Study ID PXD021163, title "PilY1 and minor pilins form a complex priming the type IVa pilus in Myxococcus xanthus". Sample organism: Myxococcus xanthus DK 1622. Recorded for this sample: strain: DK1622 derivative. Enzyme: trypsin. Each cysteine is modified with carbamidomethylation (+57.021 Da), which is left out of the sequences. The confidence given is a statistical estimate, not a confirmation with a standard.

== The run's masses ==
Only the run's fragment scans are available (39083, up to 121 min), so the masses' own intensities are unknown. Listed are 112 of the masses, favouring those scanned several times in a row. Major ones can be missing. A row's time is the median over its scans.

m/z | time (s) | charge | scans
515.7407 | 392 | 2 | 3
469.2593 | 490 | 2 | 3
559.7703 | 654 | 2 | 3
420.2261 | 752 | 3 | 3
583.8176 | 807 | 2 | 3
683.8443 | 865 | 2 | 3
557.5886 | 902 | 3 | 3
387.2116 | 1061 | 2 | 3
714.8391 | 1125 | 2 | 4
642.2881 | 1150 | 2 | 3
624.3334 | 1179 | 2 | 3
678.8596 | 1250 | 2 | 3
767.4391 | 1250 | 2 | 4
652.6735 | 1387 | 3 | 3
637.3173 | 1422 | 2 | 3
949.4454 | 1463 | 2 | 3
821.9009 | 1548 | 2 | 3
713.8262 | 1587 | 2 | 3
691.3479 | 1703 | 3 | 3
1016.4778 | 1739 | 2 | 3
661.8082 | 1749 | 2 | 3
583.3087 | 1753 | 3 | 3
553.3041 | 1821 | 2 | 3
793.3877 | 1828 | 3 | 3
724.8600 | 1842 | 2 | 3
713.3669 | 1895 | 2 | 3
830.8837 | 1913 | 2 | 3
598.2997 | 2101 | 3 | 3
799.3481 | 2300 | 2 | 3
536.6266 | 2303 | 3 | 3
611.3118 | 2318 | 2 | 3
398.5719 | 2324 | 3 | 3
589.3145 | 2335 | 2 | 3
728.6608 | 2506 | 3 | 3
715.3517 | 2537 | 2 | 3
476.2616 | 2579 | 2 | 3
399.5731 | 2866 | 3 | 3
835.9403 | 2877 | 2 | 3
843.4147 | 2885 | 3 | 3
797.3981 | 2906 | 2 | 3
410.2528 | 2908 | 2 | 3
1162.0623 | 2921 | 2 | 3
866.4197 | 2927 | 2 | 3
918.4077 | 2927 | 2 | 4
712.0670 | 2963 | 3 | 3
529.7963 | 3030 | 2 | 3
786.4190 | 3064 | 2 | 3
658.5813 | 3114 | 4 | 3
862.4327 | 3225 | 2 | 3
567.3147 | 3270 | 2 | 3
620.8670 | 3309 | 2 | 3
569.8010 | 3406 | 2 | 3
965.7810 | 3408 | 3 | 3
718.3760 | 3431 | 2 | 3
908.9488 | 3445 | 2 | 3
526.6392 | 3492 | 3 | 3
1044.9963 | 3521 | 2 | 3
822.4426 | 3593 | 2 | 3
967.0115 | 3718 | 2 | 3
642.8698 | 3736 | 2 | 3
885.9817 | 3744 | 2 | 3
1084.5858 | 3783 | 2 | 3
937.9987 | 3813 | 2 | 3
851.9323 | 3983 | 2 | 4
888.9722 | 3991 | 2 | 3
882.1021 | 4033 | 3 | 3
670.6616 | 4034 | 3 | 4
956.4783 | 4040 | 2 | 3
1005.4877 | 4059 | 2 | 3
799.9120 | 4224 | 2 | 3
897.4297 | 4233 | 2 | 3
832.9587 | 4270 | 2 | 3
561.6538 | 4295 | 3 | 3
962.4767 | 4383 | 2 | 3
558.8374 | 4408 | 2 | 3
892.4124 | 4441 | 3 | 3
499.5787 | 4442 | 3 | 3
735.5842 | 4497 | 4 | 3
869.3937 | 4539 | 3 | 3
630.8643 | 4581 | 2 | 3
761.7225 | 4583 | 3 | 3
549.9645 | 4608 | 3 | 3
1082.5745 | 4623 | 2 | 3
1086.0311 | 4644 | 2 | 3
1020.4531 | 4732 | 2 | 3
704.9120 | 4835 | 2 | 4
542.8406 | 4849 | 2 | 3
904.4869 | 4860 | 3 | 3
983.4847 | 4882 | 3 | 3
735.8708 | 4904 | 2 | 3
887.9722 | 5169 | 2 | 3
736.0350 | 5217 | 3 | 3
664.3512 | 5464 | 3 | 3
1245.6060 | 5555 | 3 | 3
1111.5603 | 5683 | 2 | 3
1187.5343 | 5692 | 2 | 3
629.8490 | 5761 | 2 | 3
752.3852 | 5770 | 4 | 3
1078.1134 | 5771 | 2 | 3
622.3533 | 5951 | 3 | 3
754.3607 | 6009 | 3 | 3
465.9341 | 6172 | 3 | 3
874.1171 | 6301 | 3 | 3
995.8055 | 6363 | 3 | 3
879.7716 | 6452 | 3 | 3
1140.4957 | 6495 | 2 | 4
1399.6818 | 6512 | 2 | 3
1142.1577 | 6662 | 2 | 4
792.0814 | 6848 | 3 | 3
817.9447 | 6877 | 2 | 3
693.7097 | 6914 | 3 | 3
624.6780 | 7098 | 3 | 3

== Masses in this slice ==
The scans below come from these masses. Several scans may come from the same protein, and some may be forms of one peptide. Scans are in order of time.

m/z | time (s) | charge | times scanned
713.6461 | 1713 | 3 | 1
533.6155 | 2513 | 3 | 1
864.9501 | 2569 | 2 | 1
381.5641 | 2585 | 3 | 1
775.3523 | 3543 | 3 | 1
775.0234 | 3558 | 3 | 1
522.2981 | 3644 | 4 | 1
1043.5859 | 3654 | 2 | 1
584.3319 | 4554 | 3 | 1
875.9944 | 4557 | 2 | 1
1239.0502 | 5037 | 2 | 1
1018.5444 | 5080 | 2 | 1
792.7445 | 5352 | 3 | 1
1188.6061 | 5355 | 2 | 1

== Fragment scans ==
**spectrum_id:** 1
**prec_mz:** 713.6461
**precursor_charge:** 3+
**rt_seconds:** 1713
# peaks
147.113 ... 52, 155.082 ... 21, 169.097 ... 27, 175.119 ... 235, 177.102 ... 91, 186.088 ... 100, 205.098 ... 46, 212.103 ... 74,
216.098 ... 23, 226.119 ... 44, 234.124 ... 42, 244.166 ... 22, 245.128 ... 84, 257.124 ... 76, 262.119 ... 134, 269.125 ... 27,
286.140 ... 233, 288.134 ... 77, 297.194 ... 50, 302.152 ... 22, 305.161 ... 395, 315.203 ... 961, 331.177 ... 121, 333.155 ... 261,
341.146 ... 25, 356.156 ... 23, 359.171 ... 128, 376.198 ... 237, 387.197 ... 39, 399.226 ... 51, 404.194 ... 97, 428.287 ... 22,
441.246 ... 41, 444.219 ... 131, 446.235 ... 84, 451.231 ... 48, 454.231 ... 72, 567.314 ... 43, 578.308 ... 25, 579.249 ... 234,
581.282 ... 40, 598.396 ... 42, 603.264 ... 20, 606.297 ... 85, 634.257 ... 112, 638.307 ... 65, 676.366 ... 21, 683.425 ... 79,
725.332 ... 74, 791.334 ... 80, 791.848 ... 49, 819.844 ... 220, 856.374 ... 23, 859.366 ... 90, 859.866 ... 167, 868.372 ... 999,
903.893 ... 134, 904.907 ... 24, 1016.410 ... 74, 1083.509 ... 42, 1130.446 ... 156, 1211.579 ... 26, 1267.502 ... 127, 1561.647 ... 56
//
Peaks accounted for:
175.119,y1 +R
387.197,y3 +PD
444.219,y4 +G
581.282,y5 +H
638.307,y6 +G
725.332,y7 +S
856.374,y8 +M
1016.410,y9 +C
1130.446,y10 +N
1267.502,y11 +H
634.257,y11^2+
791.334,y15^2+
819.844,y16^2+ +G
868.372,y17^2+ +P
903.893,y18^2+ +A
186.088,b3 +AGG
333.155,b4 +F
404.194,b5 +A
859.366,y17-H2O^2+
859.866,y17-NH3^2+
305.161,a4
376.198,a5
155.082,int. PG
169.097,int. AP
177.102,int. GF-CO
205.098,int. GF
212.103,int. PGG
226.119,int. APG
262.119,int. GGF
269.125,int. PGGG
356.156,int. PGGGS
Proposed peptide: AGGFAPGGGSLHNCMSGHGPDR
Certainty: 99%
Source protein: Homogentisate 1,2-dioxygenase (hmgA, Q1D8L9)

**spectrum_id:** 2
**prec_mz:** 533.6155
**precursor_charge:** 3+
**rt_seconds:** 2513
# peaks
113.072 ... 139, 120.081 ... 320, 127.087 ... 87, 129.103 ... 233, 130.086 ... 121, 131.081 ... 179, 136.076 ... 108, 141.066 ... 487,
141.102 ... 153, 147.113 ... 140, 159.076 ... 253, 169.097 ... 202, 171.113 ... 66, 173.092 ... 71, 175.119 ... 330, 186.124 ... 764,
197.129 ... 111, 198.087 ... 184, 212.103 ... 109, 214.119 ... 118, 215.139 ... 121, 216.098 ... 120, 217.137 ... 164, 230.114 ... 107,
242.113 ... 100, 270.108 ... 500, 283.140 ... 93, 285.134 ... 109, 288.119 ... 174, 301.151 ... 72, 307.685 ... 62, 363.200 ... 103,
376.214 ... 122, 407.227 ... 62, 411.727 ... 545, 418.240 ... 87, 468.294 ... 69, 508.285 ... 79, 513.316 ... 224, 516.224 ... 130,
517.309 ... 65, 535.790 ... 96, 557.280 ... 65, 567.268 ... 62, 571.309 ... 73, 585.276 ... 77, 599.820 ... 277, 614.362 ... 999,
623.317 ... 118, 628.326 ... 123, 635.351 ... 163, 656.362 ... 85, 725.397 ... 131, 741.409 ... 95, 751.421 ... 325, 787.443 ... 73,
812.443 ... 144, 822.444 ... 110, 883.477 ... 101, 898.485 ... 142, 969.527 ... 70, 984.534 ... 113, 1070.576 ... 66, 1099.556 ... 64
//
Peaks accounted for:
175.119,y1 +R
418.240,y4 +ATA
517.309,y5 +V
614.362,y6 +P
307.685,y6^2+
751.421,y7 +H
376.214,y7^2+
898.485,y8 +F
969.527,y9 +A
1070.576,y10 +T
535.790,y10^2+
571.309,y11^2+ +A
599.820,y12^2+ +G
656.362,y13^2+ +L
159.076,b2 +GT
288.119,b3 +E
141.066,b2-H2O
270.108,b3-H2O
131.081,a2
171.113,int. LG
173.092,int. AT
197.129,int. PV
212.103,int. GAT-H2O
230.114,int. GAT
285.134,int. FH
301.151,int. GATA
120.081,imm F
Proposed peptide: GTELGATAFHPVATAR
Certainty: 99%
Source protein: Ribosomal RNA small subunit methyltransferase E (MXAN_1133, Q1DD80)
Further peaks fit a co-eluting peptide: NVGSAADTAALCHALK [z=3] - y1 147.113, b2 214.119, y4 468.294, y5 628.326, y6 741.409, y7 812.443, y8 883.477, y9 984.534, y10 1099.556

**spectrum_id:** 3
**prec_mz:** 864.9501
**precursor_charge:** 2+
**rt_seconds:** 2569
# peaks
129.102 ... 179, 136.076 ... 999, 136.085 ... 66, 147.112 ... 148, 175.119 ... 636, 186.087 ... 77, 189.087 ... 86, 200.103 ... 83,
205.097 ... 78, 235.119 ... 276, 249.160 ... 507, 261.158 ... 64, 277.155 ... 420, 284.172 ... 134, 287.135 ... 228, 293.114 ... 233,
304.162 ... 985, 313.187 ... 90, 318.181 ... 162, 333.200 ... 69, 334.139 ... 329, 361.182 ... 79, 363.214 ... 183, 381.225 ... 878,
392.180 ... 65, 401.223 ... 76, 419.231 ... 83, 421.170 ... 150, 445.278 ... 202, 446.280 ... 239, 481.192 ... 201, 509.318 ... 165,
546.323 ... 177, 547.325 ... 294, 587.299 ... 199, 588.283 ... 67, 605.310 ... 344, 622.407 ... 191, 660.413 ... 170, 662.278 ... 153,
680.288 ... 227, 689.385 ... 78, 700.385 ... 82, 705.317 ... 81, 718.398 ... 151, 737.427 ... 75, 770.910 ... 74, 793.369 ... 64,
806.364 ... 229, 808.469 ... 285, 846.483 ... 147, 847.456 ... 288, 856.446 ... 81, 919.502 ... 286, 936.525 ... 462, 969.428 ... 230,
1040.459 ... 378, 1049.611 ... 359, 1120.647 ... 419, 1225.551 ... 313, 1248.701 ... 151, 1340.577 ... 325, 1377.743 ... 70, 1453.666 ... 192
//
Peaks accounted for:
147.112,y1 +K
284.172,y2 +H
381.225,y3 +P
509.318,y4 +K
622.407,y5 +L
737.427,y6 +D
808.469,y7 +A
936.525,y8 +Q
1049.611,y9 +I
1120.647,y10 +A
1248.701,y11 +Q
1377.743,y12 +E
770.910,y13^2+ +Y
189.087,b2 +TS
481.192,b4 +YE
680.288,b6 +QA
793.369,b7 +I
129.102,y1-H2O
363.214,y3-H2O
919.502,y8-NH3
334.139,b3-H2O
662.278,b6-H2O
313.187,int. QAI
421.170,int. YEQ
136.076,imm Y
Proposed peptide: TSYEQAIQADLKPHK
Certainty: 99%
Source protein: Homogentisate 1,2-dioxygenase (hmgA, Q1D8L9)
Further peaks fit a co-eluting peptide: IYLDGQAYTTQDADR [z=2] - y1 175.119, b2 277.155, y3 361.182, y6 705.317, y7 806.364, y8 969.428, y9 1040.459, y11 1225.551, y12 1340.577

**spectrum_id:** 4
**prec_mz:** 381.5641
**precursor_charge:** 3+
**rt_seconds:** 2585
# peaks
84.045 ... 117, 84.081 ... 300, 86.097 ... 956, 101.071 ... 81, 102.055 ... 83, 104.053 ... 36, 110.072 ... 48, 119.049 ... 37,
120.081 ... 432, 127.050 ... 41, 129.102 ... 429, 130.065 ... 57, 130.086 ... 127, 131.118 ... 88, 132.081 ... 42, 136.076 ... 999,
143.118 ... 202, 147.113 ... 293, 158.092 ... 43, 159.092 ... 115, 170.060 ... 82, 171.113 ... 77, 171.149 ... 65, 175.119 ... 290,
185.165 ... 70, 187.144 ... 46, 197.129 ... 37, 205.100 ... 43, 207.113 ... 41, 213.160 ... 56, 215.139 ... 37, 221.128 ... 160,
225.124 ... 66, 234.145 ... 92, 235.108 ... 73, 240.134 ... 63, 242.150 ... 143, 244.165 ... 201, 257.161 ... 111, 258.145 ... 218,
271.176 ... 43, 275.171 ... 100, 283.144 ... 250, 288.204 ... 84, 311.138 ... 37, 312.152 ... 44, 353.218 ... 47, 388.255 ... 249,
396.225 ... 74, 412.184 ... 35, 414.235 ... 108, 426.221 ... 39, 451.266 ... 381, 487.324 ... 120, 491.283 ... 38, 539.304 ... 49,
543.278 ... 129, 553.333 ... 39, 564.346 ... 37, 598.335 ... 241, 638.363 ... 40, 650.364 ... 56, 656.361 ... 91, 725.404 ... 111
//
Peaks accounted for:
147.113,y1 +K
275.171,y2 +Q
388.255,y3 +L
487.324,y4 +V
244.165,y4^2+
414.235,b4
543.278,b5 +E
656.361,b6 +L
129.102,y1-H2O
130.086,y1-NH3
257.161,y2-H2O
258.145,y2-NH3
283.144,b3-H2O
396.225,b4-H2O
84.045,imm E-H2O
84.081,imm K-NH3
86.097,imm L/I
101.071,imm Q
102.055,imm E
Proposed peptide: GDKLELVLQK
Certainty: 99%
Source protein: Ribosomal RNA small subunit methyltransferase E (MXAN_1133, Q1DD80)

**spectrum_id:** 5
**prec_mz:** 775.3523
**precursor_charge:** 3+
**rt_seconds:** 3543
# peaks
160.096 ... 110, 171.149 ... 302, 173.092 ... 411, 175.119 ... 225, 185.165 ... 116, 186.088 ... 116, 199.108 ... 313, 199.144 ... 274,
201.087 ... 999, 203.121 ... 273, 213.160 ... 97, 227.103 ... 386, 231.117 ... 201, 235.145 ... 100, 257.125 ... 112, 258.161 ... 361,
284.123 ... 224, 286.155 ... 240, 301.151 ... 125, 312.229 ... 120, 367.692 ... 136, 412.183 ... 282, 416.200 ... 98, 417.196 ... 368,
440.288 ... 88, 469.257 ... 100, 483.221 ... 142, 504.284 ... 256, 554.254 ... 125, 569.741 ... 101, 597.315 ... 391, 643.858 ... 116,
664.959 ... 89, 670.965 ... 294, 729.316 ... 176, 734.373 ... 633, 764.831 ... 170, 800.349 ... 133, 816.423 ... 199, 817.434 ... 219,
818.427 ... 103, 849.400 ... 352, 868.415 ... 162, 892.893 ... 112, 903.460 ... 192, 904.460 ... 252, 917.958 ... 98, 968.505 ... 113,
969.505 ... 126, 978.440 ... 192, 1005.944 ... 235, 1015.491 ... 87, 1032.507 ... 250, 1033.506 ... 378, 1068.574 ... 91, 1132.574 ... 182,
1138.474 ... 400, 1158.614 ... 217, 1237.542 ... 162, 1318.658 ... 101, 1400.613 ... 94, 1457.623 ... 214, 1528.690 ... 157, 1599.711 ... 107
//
Peaks accounted for:
175.119,y1 +R
469.257,y3 +FF
597.315,y5 +GA
734.373,y6 +H
367.692,y6^2+
849.400,y7 +N(+0.98)
978.440,y8 +E
1138.474,y9 +C
569.741,y9^2+
1237.542,y10 +V
1400.613,y11 +Y
1457.623,y12 +G
729.316,y12^2+
764.831,y13^2+ +A
1599.711,y14 +A
800.349,y14^2+
1005.944,y18^2+
670.965,y18^3+
201.087,b2 +AE
892.893,b17^2+
173.092,a2
186.088,int. GQ
199.108,int. PE-CO
227.103,int. PE
257.125,int. GQA
284.123,int. PEG
412.183,int. PEGQ
483.221,int. PEGQA
554.254,int. PEGQAA
Proposed peptide: AELPEGQAAGYVCEN(+0.98)HGAFFR
Certainty: 99%
Source protein: Homogentisate 1,2-dioxygenase (hmgA, Q1D8L9)

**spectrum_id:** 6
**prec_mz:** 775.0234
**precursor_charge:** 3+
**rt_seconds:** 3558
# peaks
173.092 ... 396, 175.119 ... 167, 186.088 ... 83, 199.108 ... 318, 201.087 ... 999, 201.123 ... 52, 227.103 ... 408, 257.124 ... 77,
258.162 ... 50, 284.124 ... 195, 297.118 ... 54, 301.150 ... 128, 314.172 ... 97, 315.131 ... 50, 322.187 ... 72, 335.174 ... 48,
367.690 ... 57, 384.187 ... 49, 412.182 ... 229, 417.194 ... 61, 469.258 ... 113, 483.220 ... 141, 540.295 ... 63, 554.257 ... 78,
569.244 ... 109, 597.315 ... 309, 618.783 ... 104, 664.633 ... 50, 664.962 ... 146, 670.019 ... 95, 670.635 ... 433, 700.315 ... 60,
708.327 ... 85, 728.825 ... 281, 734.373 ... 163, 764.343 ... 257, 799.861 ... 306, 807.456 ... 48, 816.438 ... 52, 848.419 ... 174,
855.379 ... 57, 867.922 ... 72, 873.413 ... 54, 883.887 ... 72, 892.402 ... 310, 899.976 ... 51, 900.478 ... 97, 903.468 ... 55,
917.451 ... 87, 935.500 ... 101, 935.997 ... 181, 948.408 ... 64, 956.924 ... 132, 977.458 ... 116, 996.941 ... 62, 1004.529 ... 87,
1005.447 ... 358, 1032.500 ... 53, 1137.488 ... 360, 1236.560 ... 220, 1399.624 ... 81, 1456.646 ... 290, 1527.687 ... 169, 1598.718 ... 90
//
Relative to scan 5, the neutral mass is about 0.99 Da lighter. The peaks in common include that scan's b2, y1, y3, y5, y6 and y6^2+. Moved by the same mass, divided by the ion's charge: that scan's y7 to 848.419, y8 to 977.458, y9 to 1137.488, y9^2+ to 569.244, y10 to 1236.560.
Peaks accounted for:
175.119,y1 +R
322.187,y2 +F
469.258,y3 +F
540.295,y4 +A
597.315,y5 +G
734.373,y6 +H
367.690,y6^2+
848.419,y7 +N
977.458,y8 +E
1137.488,y9 +C
569.244,y9^2+
1236.560,y10 +V
618.783,y10^2+
1399.624,y11 +Y
700.315,y11^2+
1456.646,y12 +G
728.825,y12^2+
1527.687,y13 +A
764.343,y13^2+
1598.718,y14 +A
799.861,y14^2+
956.924,y17^2+ +EGQ
1005.447,y18^2+ +P
670.635,y18^3+
201.087,b2 +AE
314.172,b3 +L
948.408,y17-NH3^2+
996.941,y18-NH3^2+
708.327,b7-NH3
173.092,a2
186.088,int. GQ
199.108,int. PE-CO
227.103,int. PE
257.124,int. GQA
284.124,int. PEG
297.118,int. EGQ-H2O
315.131,int. EGQ
412.182,int. PEGQ
483.220,int. PEGQA
554.257,int. PEGQAA
Proposed peptide: AELPEGQAAGYVCENHGAFFR
Certainty: 99%
Source protein: Homogentisate 1,2-dioxygenase (hmgA, Q1D8L9)

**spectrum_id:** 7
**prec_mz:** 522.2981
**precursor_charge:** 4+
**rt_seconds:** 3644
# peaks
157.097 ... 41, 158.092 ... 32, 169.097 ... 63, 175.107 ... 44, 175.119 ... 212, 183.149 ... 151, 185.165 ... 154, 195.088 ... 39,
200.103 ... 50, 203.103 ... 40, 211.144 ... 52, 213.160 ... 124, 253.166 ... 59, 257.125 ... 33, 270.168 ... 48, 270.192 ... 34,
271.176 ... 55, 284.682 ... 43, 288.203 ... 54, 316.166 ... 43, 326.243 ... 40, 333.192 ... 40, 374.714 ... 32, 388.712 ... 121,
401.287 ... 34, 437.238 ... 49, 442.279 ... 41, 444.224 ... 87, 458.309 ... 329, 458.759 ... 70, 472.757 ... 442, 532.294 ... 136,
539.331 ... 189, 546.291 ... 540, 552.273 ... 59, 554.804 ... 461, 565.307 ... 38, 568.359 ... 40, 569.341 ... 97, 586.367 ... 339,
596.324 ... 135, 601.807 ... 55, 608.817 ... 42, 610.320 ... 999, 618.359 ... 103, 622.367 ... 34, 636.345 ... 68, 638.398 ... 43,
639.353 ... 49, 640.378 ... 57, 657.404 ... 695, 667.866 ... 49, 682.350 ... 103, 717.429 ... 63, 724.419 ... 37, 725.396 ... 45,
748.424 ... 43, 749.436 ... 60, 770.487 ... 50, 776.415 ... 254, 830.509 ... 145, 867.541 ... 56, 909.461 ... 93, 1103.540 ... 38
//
Peaks accounted for:
175.119,y1 +R
288.203,y2 +L
401.287,y3 +L
458.309,y4 +G
586.367,y5 +Q
657.404,y6 +A
770.487,y7 +L
867.541,y8 +P
724.419,y13^2+
270.192,b2 +LR
639.353,b6
776.415,b7 +H
388.712,b7^2+
437.238,b8^2+ +P
472.757,b9^2+ +A
546.291,b10^2+ +F
610.320,b11^2+ +Q
158.092,y1-NH3
271.176,y2-NH3
569.341,y5-NH3
640.378,y6-NH3
253.166,b2-NH3
601.807,b11-NH3^2+
748.424,a7
169.097,int. PA
183.149,int. PL-CO
200.103,int. AQ
211.144,int. PL
257.125,int. AQG
316.166,int. PAF
444.224,int. PAFQ
Proposed peptide: LRPSANHPAFQPLAQGLLR
Certainty: 99%
Source protein: Homogentisate 1,2-dioxygenase (hmgA, Q1D8L9)

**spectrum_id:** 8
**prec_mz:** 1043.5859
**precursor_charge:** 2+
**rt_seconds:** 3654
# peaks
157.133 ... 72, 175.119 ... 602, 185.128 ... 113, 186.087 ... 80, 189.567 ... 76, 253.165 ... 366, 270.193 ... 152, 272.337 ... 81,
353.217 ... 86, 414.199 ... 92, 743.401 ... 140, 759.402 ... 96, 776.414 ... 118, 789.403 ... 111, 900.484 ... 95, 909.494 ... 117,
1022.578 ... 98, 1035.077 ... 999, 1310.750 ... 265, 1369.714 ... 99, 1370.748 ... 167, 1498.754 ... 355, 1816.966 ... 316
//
Same neutral mass as scan 7, in a different charge state and at about the same time. Shared peaks include that scan's b2, b7 and y1.
Peaks accounted for:
175.119,y1 +R
1310.750,y12
1816.966,y17
270.193,b2 +LR
776.414,b7
900.484,y17-NH3^2+
253.165,b2-NH3
759.402,b7-NH3
1035.077,prec-NH3^2+
157.133,int. LA-CO
185.128,int. LA
186.087,int. AN
Proposed peptide: LRPSANHPAFQPLAQGLLR
Certainty: 60%
Source protein: Homogentisate 1,2-dioxygenase (hmgA, Q1D8L9), if the peptide is right

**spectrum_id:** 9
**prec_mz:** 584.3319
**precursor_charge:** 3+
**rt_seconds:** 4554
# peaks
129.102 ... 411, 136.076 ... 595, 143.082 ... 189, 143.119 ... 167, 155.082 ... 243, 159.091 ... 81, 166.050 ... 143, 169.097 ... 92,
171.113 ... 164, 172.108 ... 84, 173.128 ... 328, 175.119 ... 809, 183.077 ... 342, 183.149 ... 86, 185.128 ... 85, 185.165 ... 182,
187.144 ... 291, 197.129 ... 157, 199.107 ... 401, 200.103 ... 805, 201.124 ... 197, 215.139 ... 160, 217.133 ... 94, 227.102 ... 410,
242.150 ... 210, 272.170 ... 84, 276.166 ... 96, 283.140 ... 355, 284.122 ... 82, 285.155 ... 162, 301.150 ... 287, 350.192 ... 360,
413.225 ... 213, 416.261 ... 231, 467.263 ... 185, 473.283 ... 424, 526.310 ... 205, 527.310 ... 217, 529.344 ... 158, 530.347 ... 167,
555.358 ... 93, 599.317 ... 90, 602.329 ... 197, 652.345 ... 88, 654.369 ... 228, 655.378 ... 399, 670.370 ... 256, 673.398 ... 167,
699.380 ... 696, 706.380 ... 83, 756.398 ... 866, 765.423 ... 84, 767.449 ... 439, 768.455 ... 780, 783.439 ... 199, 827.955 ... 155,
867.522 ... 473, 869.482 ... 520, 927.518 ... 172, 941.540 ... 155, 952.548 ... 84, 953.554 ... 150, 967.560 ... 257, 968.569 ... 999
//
Peaks accounted for:
175.119,y1 +R
416.261,y4 +GLA
473.283,y5 +G
602.329,y6 +E
699.380,y7 +P
350.192,y7^2+
756.398,y8 +G
869.482,y9 +I
143.082,b2 +AA
200.103,b3 +G
599.317,b8
783.439,b10 +AL
767.449,y17-H2O^2+
652.345,b9-H2O
765.423,b10-H2O
172.108,a3
143.119,int. AV-CO
155.082,int. GP
171.113,int. AV
185.128,int. AL
199.107,int. PE-CO
227.102,int. PE
242.150,int. AVA
284.122,int. GPE
301.150,int. AGTA
Proposed peptide: AAGAGTAVALVIGPEGGLAR
Certainty: 99%
Source protein: Ribosomal RNA small subunit methyltransferase E (MXAN_1133, Q1DD80)

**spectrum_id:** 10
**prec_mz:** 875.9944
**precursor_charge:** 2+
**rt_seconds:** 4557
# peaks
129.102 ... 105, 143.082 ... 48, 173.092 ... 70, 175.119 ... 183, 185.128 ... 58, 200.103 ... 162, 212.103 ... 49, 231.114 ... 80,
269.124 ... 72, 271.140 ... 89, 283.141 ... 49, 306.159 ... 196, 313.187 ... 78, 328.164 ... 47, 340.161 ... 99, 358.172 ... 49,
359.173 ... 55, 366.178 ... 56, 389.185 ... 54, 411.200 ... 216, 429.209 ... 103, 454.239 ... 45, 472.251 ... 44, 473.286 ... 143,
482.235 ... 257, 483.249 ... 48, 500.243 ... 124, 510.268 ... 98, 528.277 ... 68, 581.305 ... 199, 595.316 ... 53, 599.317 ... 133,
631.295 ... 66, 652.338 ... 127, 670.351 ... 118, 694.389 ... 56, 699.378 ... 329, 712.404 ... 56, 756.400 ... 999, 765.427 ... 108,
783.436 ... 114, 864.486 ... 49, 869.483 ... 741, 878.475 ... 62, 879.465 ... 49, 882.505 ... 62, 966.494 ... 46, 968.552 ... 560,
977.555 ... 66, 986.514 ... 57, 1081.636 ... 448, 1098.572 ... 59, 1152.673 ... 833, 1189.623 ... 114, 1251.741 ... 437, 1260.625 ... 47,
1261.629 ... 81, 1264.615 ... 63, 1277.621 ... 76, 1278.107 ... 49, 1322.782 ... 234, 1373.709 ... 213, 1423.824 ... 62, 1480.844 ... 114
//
The same neutral mass as scan 9, in a different charge state and at about the same time. Shared peaks include that scan's b3, b8, b10, y1, y5, y7, y8 and y9.
Peaks accounted for:
175.119,y1 +R
473.286,y5
699.378,y7 +PE
756.400,y8 +G
869.483,y9 +I
968.552,y10 +V
1081.636,y11 +L
1152.673,y12 +A
1251.741,y13 +V
1322.782,y14 +A
1423.824,y15 +T
1480.844,y16 +G
143.082,b2 +AA
200.103,b3 +G
271.140,b4 +A
328.164,b5 +G
429.209,b6 +T
500.243,b7 +A
599.317,b8 +V
670.351,b9 +A
783.436,b10 +L
882.505,b11 +V
411.200,b6-H2O
482.235,b7-H2O
581.305,b8-H2O
652.338,b9-H2O
765.427,b10-H2O
864.486,b11-H2O
472.251,a7
173.092,int. TA
185.128,int. AL
Proposed peptide: AAGAGTAVALVIGPEGGLAR
Certainty: 99%
Source protein: Ribosomal RNA small subunit methyltransferase E (MXAN_1133, Q1DD80)

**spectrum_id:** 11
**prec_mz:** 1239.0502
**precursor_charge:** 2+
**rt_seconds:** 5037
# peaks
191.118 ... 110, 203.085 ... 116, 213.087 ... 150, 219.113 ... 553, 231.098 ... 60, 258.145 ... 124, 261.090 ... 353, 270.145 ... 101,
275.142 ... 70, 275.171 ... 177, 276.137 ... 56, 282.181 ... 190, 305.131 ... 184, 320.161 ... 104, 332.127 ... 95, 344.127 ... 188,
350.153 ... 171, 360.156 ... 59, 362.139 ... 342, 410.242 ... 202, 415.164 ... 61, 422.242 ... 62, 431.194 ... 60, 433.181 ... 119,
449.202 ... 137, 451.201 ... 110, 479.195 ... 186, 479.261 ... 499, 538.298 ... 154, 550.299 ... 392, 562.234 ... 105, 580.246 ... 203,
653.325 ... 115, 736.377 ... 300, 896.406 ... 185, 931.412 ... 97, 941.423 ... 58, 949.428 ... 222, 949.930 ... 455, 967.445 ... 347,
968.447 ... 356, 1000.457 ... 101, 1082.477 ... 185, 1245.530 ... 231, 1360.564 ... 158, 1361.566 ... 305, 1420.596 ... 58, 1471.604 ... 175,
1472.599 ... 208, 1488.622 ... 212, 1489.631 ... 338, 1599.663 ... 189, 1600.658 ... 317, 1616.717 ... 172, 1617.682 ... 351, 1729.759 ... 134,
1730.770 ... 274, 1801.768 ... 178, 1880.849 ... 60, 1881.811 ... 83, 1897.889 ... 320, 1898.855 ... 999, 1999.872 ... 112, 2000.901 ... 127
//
Peaks accounted for:
275.171,y2 +QK
422.242,y3 +F
479.261,y4 +G
550.299,y5 +A
736.377,y6 +W
896.406,y7 +C
967.445,y8 +A
1082.477,y9 +D
1245.530,y10 +Y
1360.564,y11 +D
1488.622,y12 +Q
1729.759,y14 +LQ
949.428,y16^2+ +PA
219.113,b2 +FA
350.153,b3 +M
479.195,b4 +E
580.246,b5 +T
258.145,y2-NH3
1471.604,y12-NH3
1599.663,y13-NH3
562.234,b5-H2O
191.118,a2
451.201,a4
203.085,int. AM
213.087,int. ET-H2O
231.098,int. ET
261.090,int. ME
270.145,int. TPA
276.137,int. FQ
282.181,int. PAL
332.127,int. AME
344.127,int. MET-H2O
362.139,int. MET
410.242,int. PALQ
538.298,int. PALQQ
653.325,int. PALQQD
949.930,y16^2+ 13C
968.447,y8 13C
1472.599,y12-NH3 13C
1489.631,y12 13C
1600.658,y13-NH3 13C
1730.770,y14 13C
Proposed peptide: FAMETPALQQDYDACWAGFQK
Certainty: 99%
Source protein: Homogentisate 1,2-dioxygenase (hmgA, Q1D8L9)

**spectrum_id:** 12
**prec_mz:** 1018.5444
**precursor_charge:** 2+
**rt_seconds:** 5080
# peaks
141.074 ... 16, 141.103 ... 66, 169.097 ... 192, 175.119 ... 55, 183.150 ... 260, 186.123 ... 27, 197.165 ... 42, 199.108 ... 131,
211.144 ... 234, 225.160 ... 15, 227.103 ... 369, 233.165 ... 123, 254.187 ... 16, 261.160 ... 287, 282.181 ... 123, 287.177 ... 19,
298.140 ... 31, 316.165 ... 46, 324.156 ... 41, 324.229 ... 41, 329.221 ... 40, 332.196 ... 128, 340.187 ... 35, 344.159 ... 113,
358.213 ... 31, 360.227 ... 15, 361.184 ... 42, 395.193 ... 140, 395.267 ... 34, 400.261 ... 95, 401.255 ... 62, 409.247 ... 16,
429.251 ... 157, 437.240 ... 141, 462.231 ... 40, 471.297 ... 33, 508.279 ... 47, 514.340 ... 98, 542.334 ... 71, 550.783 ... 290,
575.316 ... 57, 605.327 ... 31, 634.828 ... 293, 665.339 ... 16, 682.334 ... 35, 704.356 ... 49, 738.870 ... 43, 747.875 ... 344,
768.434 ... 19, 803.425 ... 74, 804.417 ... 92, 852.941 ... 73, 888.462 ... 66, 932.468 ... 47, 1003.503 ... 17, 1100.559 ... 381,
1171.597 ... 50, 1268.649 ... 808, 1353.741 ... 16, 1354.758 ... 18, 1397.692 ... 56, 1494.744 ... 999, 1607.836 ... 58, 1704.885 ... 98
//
Peaks accounted for:
175.119,y1 +R
361.184,y3 +GE
462.231,y4 +T
575.316,y5 +L
704.356,y6 +E
803.425,y7 +V
932.468,y8 +E
1003.503,y9 +A
1100.559,y10 +P
550.783,y10^2+
1171.597,y11 +A
1268.649,y12 +P
634.828,y12^2+
1397.692,y13 +E
1494.744,y14 +P
747.875,y14^2+
1607.836,y15 +L
804.417,y15^2+
1704.885,y16 +P
852.941,y16^2+
888.462,y17^2+ +A
261.160,b2 +LF
332.196,b3 +A
429.251,b4 +P
542.334,b5 +L
768.434,b7 +PE
344.159,y3-NH3
738.870,y14-H2O^2+
233.165,a2
401.255,a4
514.340,a5
141.103,int. AP-CO
169.097,int. AP
183.150,int. PL-CO
199.108,int. PE-CO
211.144,int. PL
227.103,int. PE
282.181,int. APL
298.140,int. EPA
316.165,int. FAP
324.156,int. PEP
340.187,int. LPE
395.193,int. PEPA
437.240,int. PLPE
605.327,int. PLPEPA
Proposed peptide: LFAPLPEPAPAEVELTGER
Certainty: 99%
Source protein: Ribosomal RNA small subunit methyltransferase E (MXAN_1133, Q1DD80)

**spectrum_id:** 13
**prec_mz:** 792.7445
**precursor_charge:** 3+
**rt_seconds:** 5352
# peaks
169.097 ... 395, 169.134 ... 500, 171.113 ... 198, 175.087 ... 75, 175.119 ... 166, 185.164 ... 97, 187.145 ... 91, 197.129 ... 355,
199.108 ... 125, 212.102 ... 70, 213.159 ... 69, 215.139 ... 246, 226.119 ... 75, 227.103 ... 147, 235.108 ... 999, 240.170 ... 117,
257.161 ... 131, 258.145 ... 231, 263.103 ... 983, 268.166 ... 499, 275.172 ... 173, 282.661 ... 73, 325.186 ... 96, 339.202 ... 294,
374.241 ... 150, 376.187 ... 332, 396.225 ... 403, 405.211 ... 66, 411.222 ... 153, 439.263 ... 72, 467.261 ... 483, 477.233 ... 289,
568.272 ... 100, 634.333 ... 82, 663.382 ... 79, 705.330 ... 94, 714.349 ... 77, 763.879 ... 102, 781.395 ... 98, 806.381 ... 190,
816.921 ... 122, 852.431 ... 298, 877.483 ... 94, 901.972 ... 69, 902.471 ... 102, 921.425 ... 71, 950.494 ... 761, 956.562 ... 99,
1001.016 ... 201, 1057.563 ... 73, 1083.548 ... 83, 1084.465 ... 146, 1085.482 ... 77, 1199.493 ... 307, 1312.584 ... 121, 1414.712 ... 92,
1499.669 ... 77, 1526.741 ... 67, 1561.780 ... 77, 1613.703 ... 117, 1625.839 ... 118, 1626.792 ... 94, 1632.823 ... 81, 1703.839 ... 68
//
Peaks accounted for:
275.172,y2 +QK
374.241,y3 +V
956.562,y8
1414.712,y12
1561.780,y13 +F
781.395,y13^2+
1632.823,y14 +A
816.921,y14^2+
1703.839,y15 +A
852.431,y15^2+
901.972,y16^2+ +V
950.494,y17^2+ +P
1001.016,y18^2+ +T
1057.563,y19^2+ +L
263.103,b2 +DF
376.187,b3 +L
477.233,b4 +T
257.161,y2-H2O
258.145,y2-NH3
634.333,y11-H2O^2+
235.108,a2
169.134,int. PV-CO
171.113,int. VA
187.145,int. LT-CO
197.129,int. PV
199.108,int. TP
215.139,int. LT
268.166,int. PVA
339.202,int. PVAA
902.471,y16^2+ 13C
Proposed peptide: DFLTPVAAFEDVDRPTEVVQK
Certainty: 99%
Source protein: Homogentisate 1,2-dioxygenase (hmgA, Q1D8L9)

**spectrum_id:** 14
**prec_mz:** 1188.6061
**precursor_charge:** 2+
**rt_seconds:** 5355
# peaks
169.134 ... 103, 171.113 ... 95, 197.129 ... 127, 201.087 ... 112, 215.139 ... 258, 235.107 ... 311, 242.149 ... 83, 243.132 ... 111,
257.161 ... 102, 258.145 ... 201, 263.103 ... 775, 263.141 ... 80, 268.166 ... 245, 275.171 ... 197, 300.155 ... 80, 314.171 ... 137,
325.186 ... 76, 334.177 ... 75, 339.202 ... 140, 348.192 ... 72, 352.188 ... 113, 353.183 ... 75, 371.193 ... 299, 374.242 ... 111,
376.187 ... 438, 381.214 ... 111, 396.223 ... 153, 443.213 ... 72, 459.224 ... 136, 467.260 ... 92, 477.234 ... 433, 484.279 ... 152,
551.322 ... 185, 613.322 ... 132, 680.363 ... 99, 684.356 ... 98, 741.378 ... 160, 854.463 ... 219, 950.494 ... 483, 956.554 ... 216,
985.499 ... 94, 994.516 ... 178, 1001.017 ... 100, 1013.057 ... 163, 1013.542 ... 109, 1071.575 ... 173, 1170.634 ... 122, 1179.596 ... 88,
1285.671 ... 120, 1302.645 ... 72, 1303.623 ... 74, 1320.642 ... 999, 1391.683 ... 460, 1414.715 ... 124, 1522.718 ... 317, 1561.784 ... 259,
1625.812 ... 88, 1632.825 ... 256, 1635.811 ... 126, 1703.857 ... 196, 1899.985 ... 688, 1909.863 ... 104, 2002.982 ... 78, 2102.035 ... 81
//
Same neutral mass as scan 13, at another charge and at about the same time. Recurring here: scan 13's y3, y8, y12, y13, y14, y15, y17^2+ and y18^2+.
Peaks accounted for:
275.171,y2 +QK
374.242,y3 +V
956.554,y8
1071.575,y9 +D
1285.671,y11 +DV
1414.715,y12 +E
1561.784,y13 +F
1632.825,y14 +A
1703.857,y15 +A
1899.985,y17 +PV
950.494,y17^2+
1001.017,y18^2+ +T
263.103,b2 +DF
376.187,b3 +L
477.234,b4 +T
2002.982,b18
2102.035,b19 +V
257.161,y2-H2O
258.145,y2-NH3
459.224,b4-H2O
235.107,a2
348.192,a3
1179.596,prec-H2O^2+
169.134,int. PV-CO
171.113,int. VA
197.129,int. PV
215.139,int. LT
242.149,int. VAA
268.166,int. PVA
339.202,int. PVAA
Proposed peptide: DFLTPVAAFEDVDRPTEVVQK
Certainty: 99%
Source protein: Homogentisate 1,2-dioxygenase (hmgA, Q1D8L9)

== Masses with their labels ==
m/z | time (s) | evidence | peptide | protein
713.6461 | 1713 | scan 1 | AGGFAPGGGSLHNCMSGHGPDR | hmgA
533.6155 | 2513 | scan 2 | GTELGATAFHPVATAR | Ribosomal RNA small subunit methyltransferase E (Q1DD80)
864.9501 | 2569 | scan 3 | TSYEQAIQADLKPHK | hmgA
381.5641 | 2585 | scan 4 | GDKLELVLQK | Ribosomal RNA small subunit methyltransferase E (Q1DD80)
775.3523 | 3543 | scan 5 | AELPEGQAAGYVCEN(+0.98)HGAFFR | hmgA
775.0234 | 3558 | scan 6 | AELPEGQAAGYVCENHGAFFR | hmgA
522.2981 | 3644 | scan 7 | LRPSANHPAFQPLAQGLLR | hmgA
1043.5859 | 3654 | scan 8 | LRPSANHPAFQPLAQGLLR (uncertain) | hmgA, if the peptide is right
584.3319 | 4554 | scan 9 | AAGAGTAVALVIGPEGGLAR | Ribosomal RNA small subunit methyltransferase E (Q1DD80)
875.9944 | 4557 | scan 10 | AAGAGTAVALVIGPEGGLAR | Ribosomal RNA small subunit methyltransferase E (Q1DD80)
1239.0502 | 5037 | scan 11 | FAMETPALQQDYDACWAGFQK | hmgA
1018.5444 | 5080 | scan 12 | LFAPLPEPAPAEVELTGER | Ribosomal RNA small subunit methyltransferase E (Q1DD80)
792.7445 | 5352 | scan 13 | DFLTPVAAFEDVDRPTEVVQK | hmgA
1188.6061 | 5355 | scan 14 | DFLTPVAAFEDVDRPTEVVQK | hmgA

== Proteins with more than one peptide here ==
- Scans 1, 3, 5, 6, 7, 11, 13 and 14: 6 peptides of Homogentisate 1,2-dioxygenase (hmgA, Q1D8L9). These scans cover residues 70-88, 194-214, 231-251, 357-393 and 413-433 of its 437 residues. Scan 8 may belong here too.
- Scans 2, 4, 9, 10 and 12: 4 peptides of Ribosomal RNA small subunit methyltransferase E (MXAN_1133, Q1DD80). These scans cover residues 4-22, 85-110 and 183-202 of its 244 residues.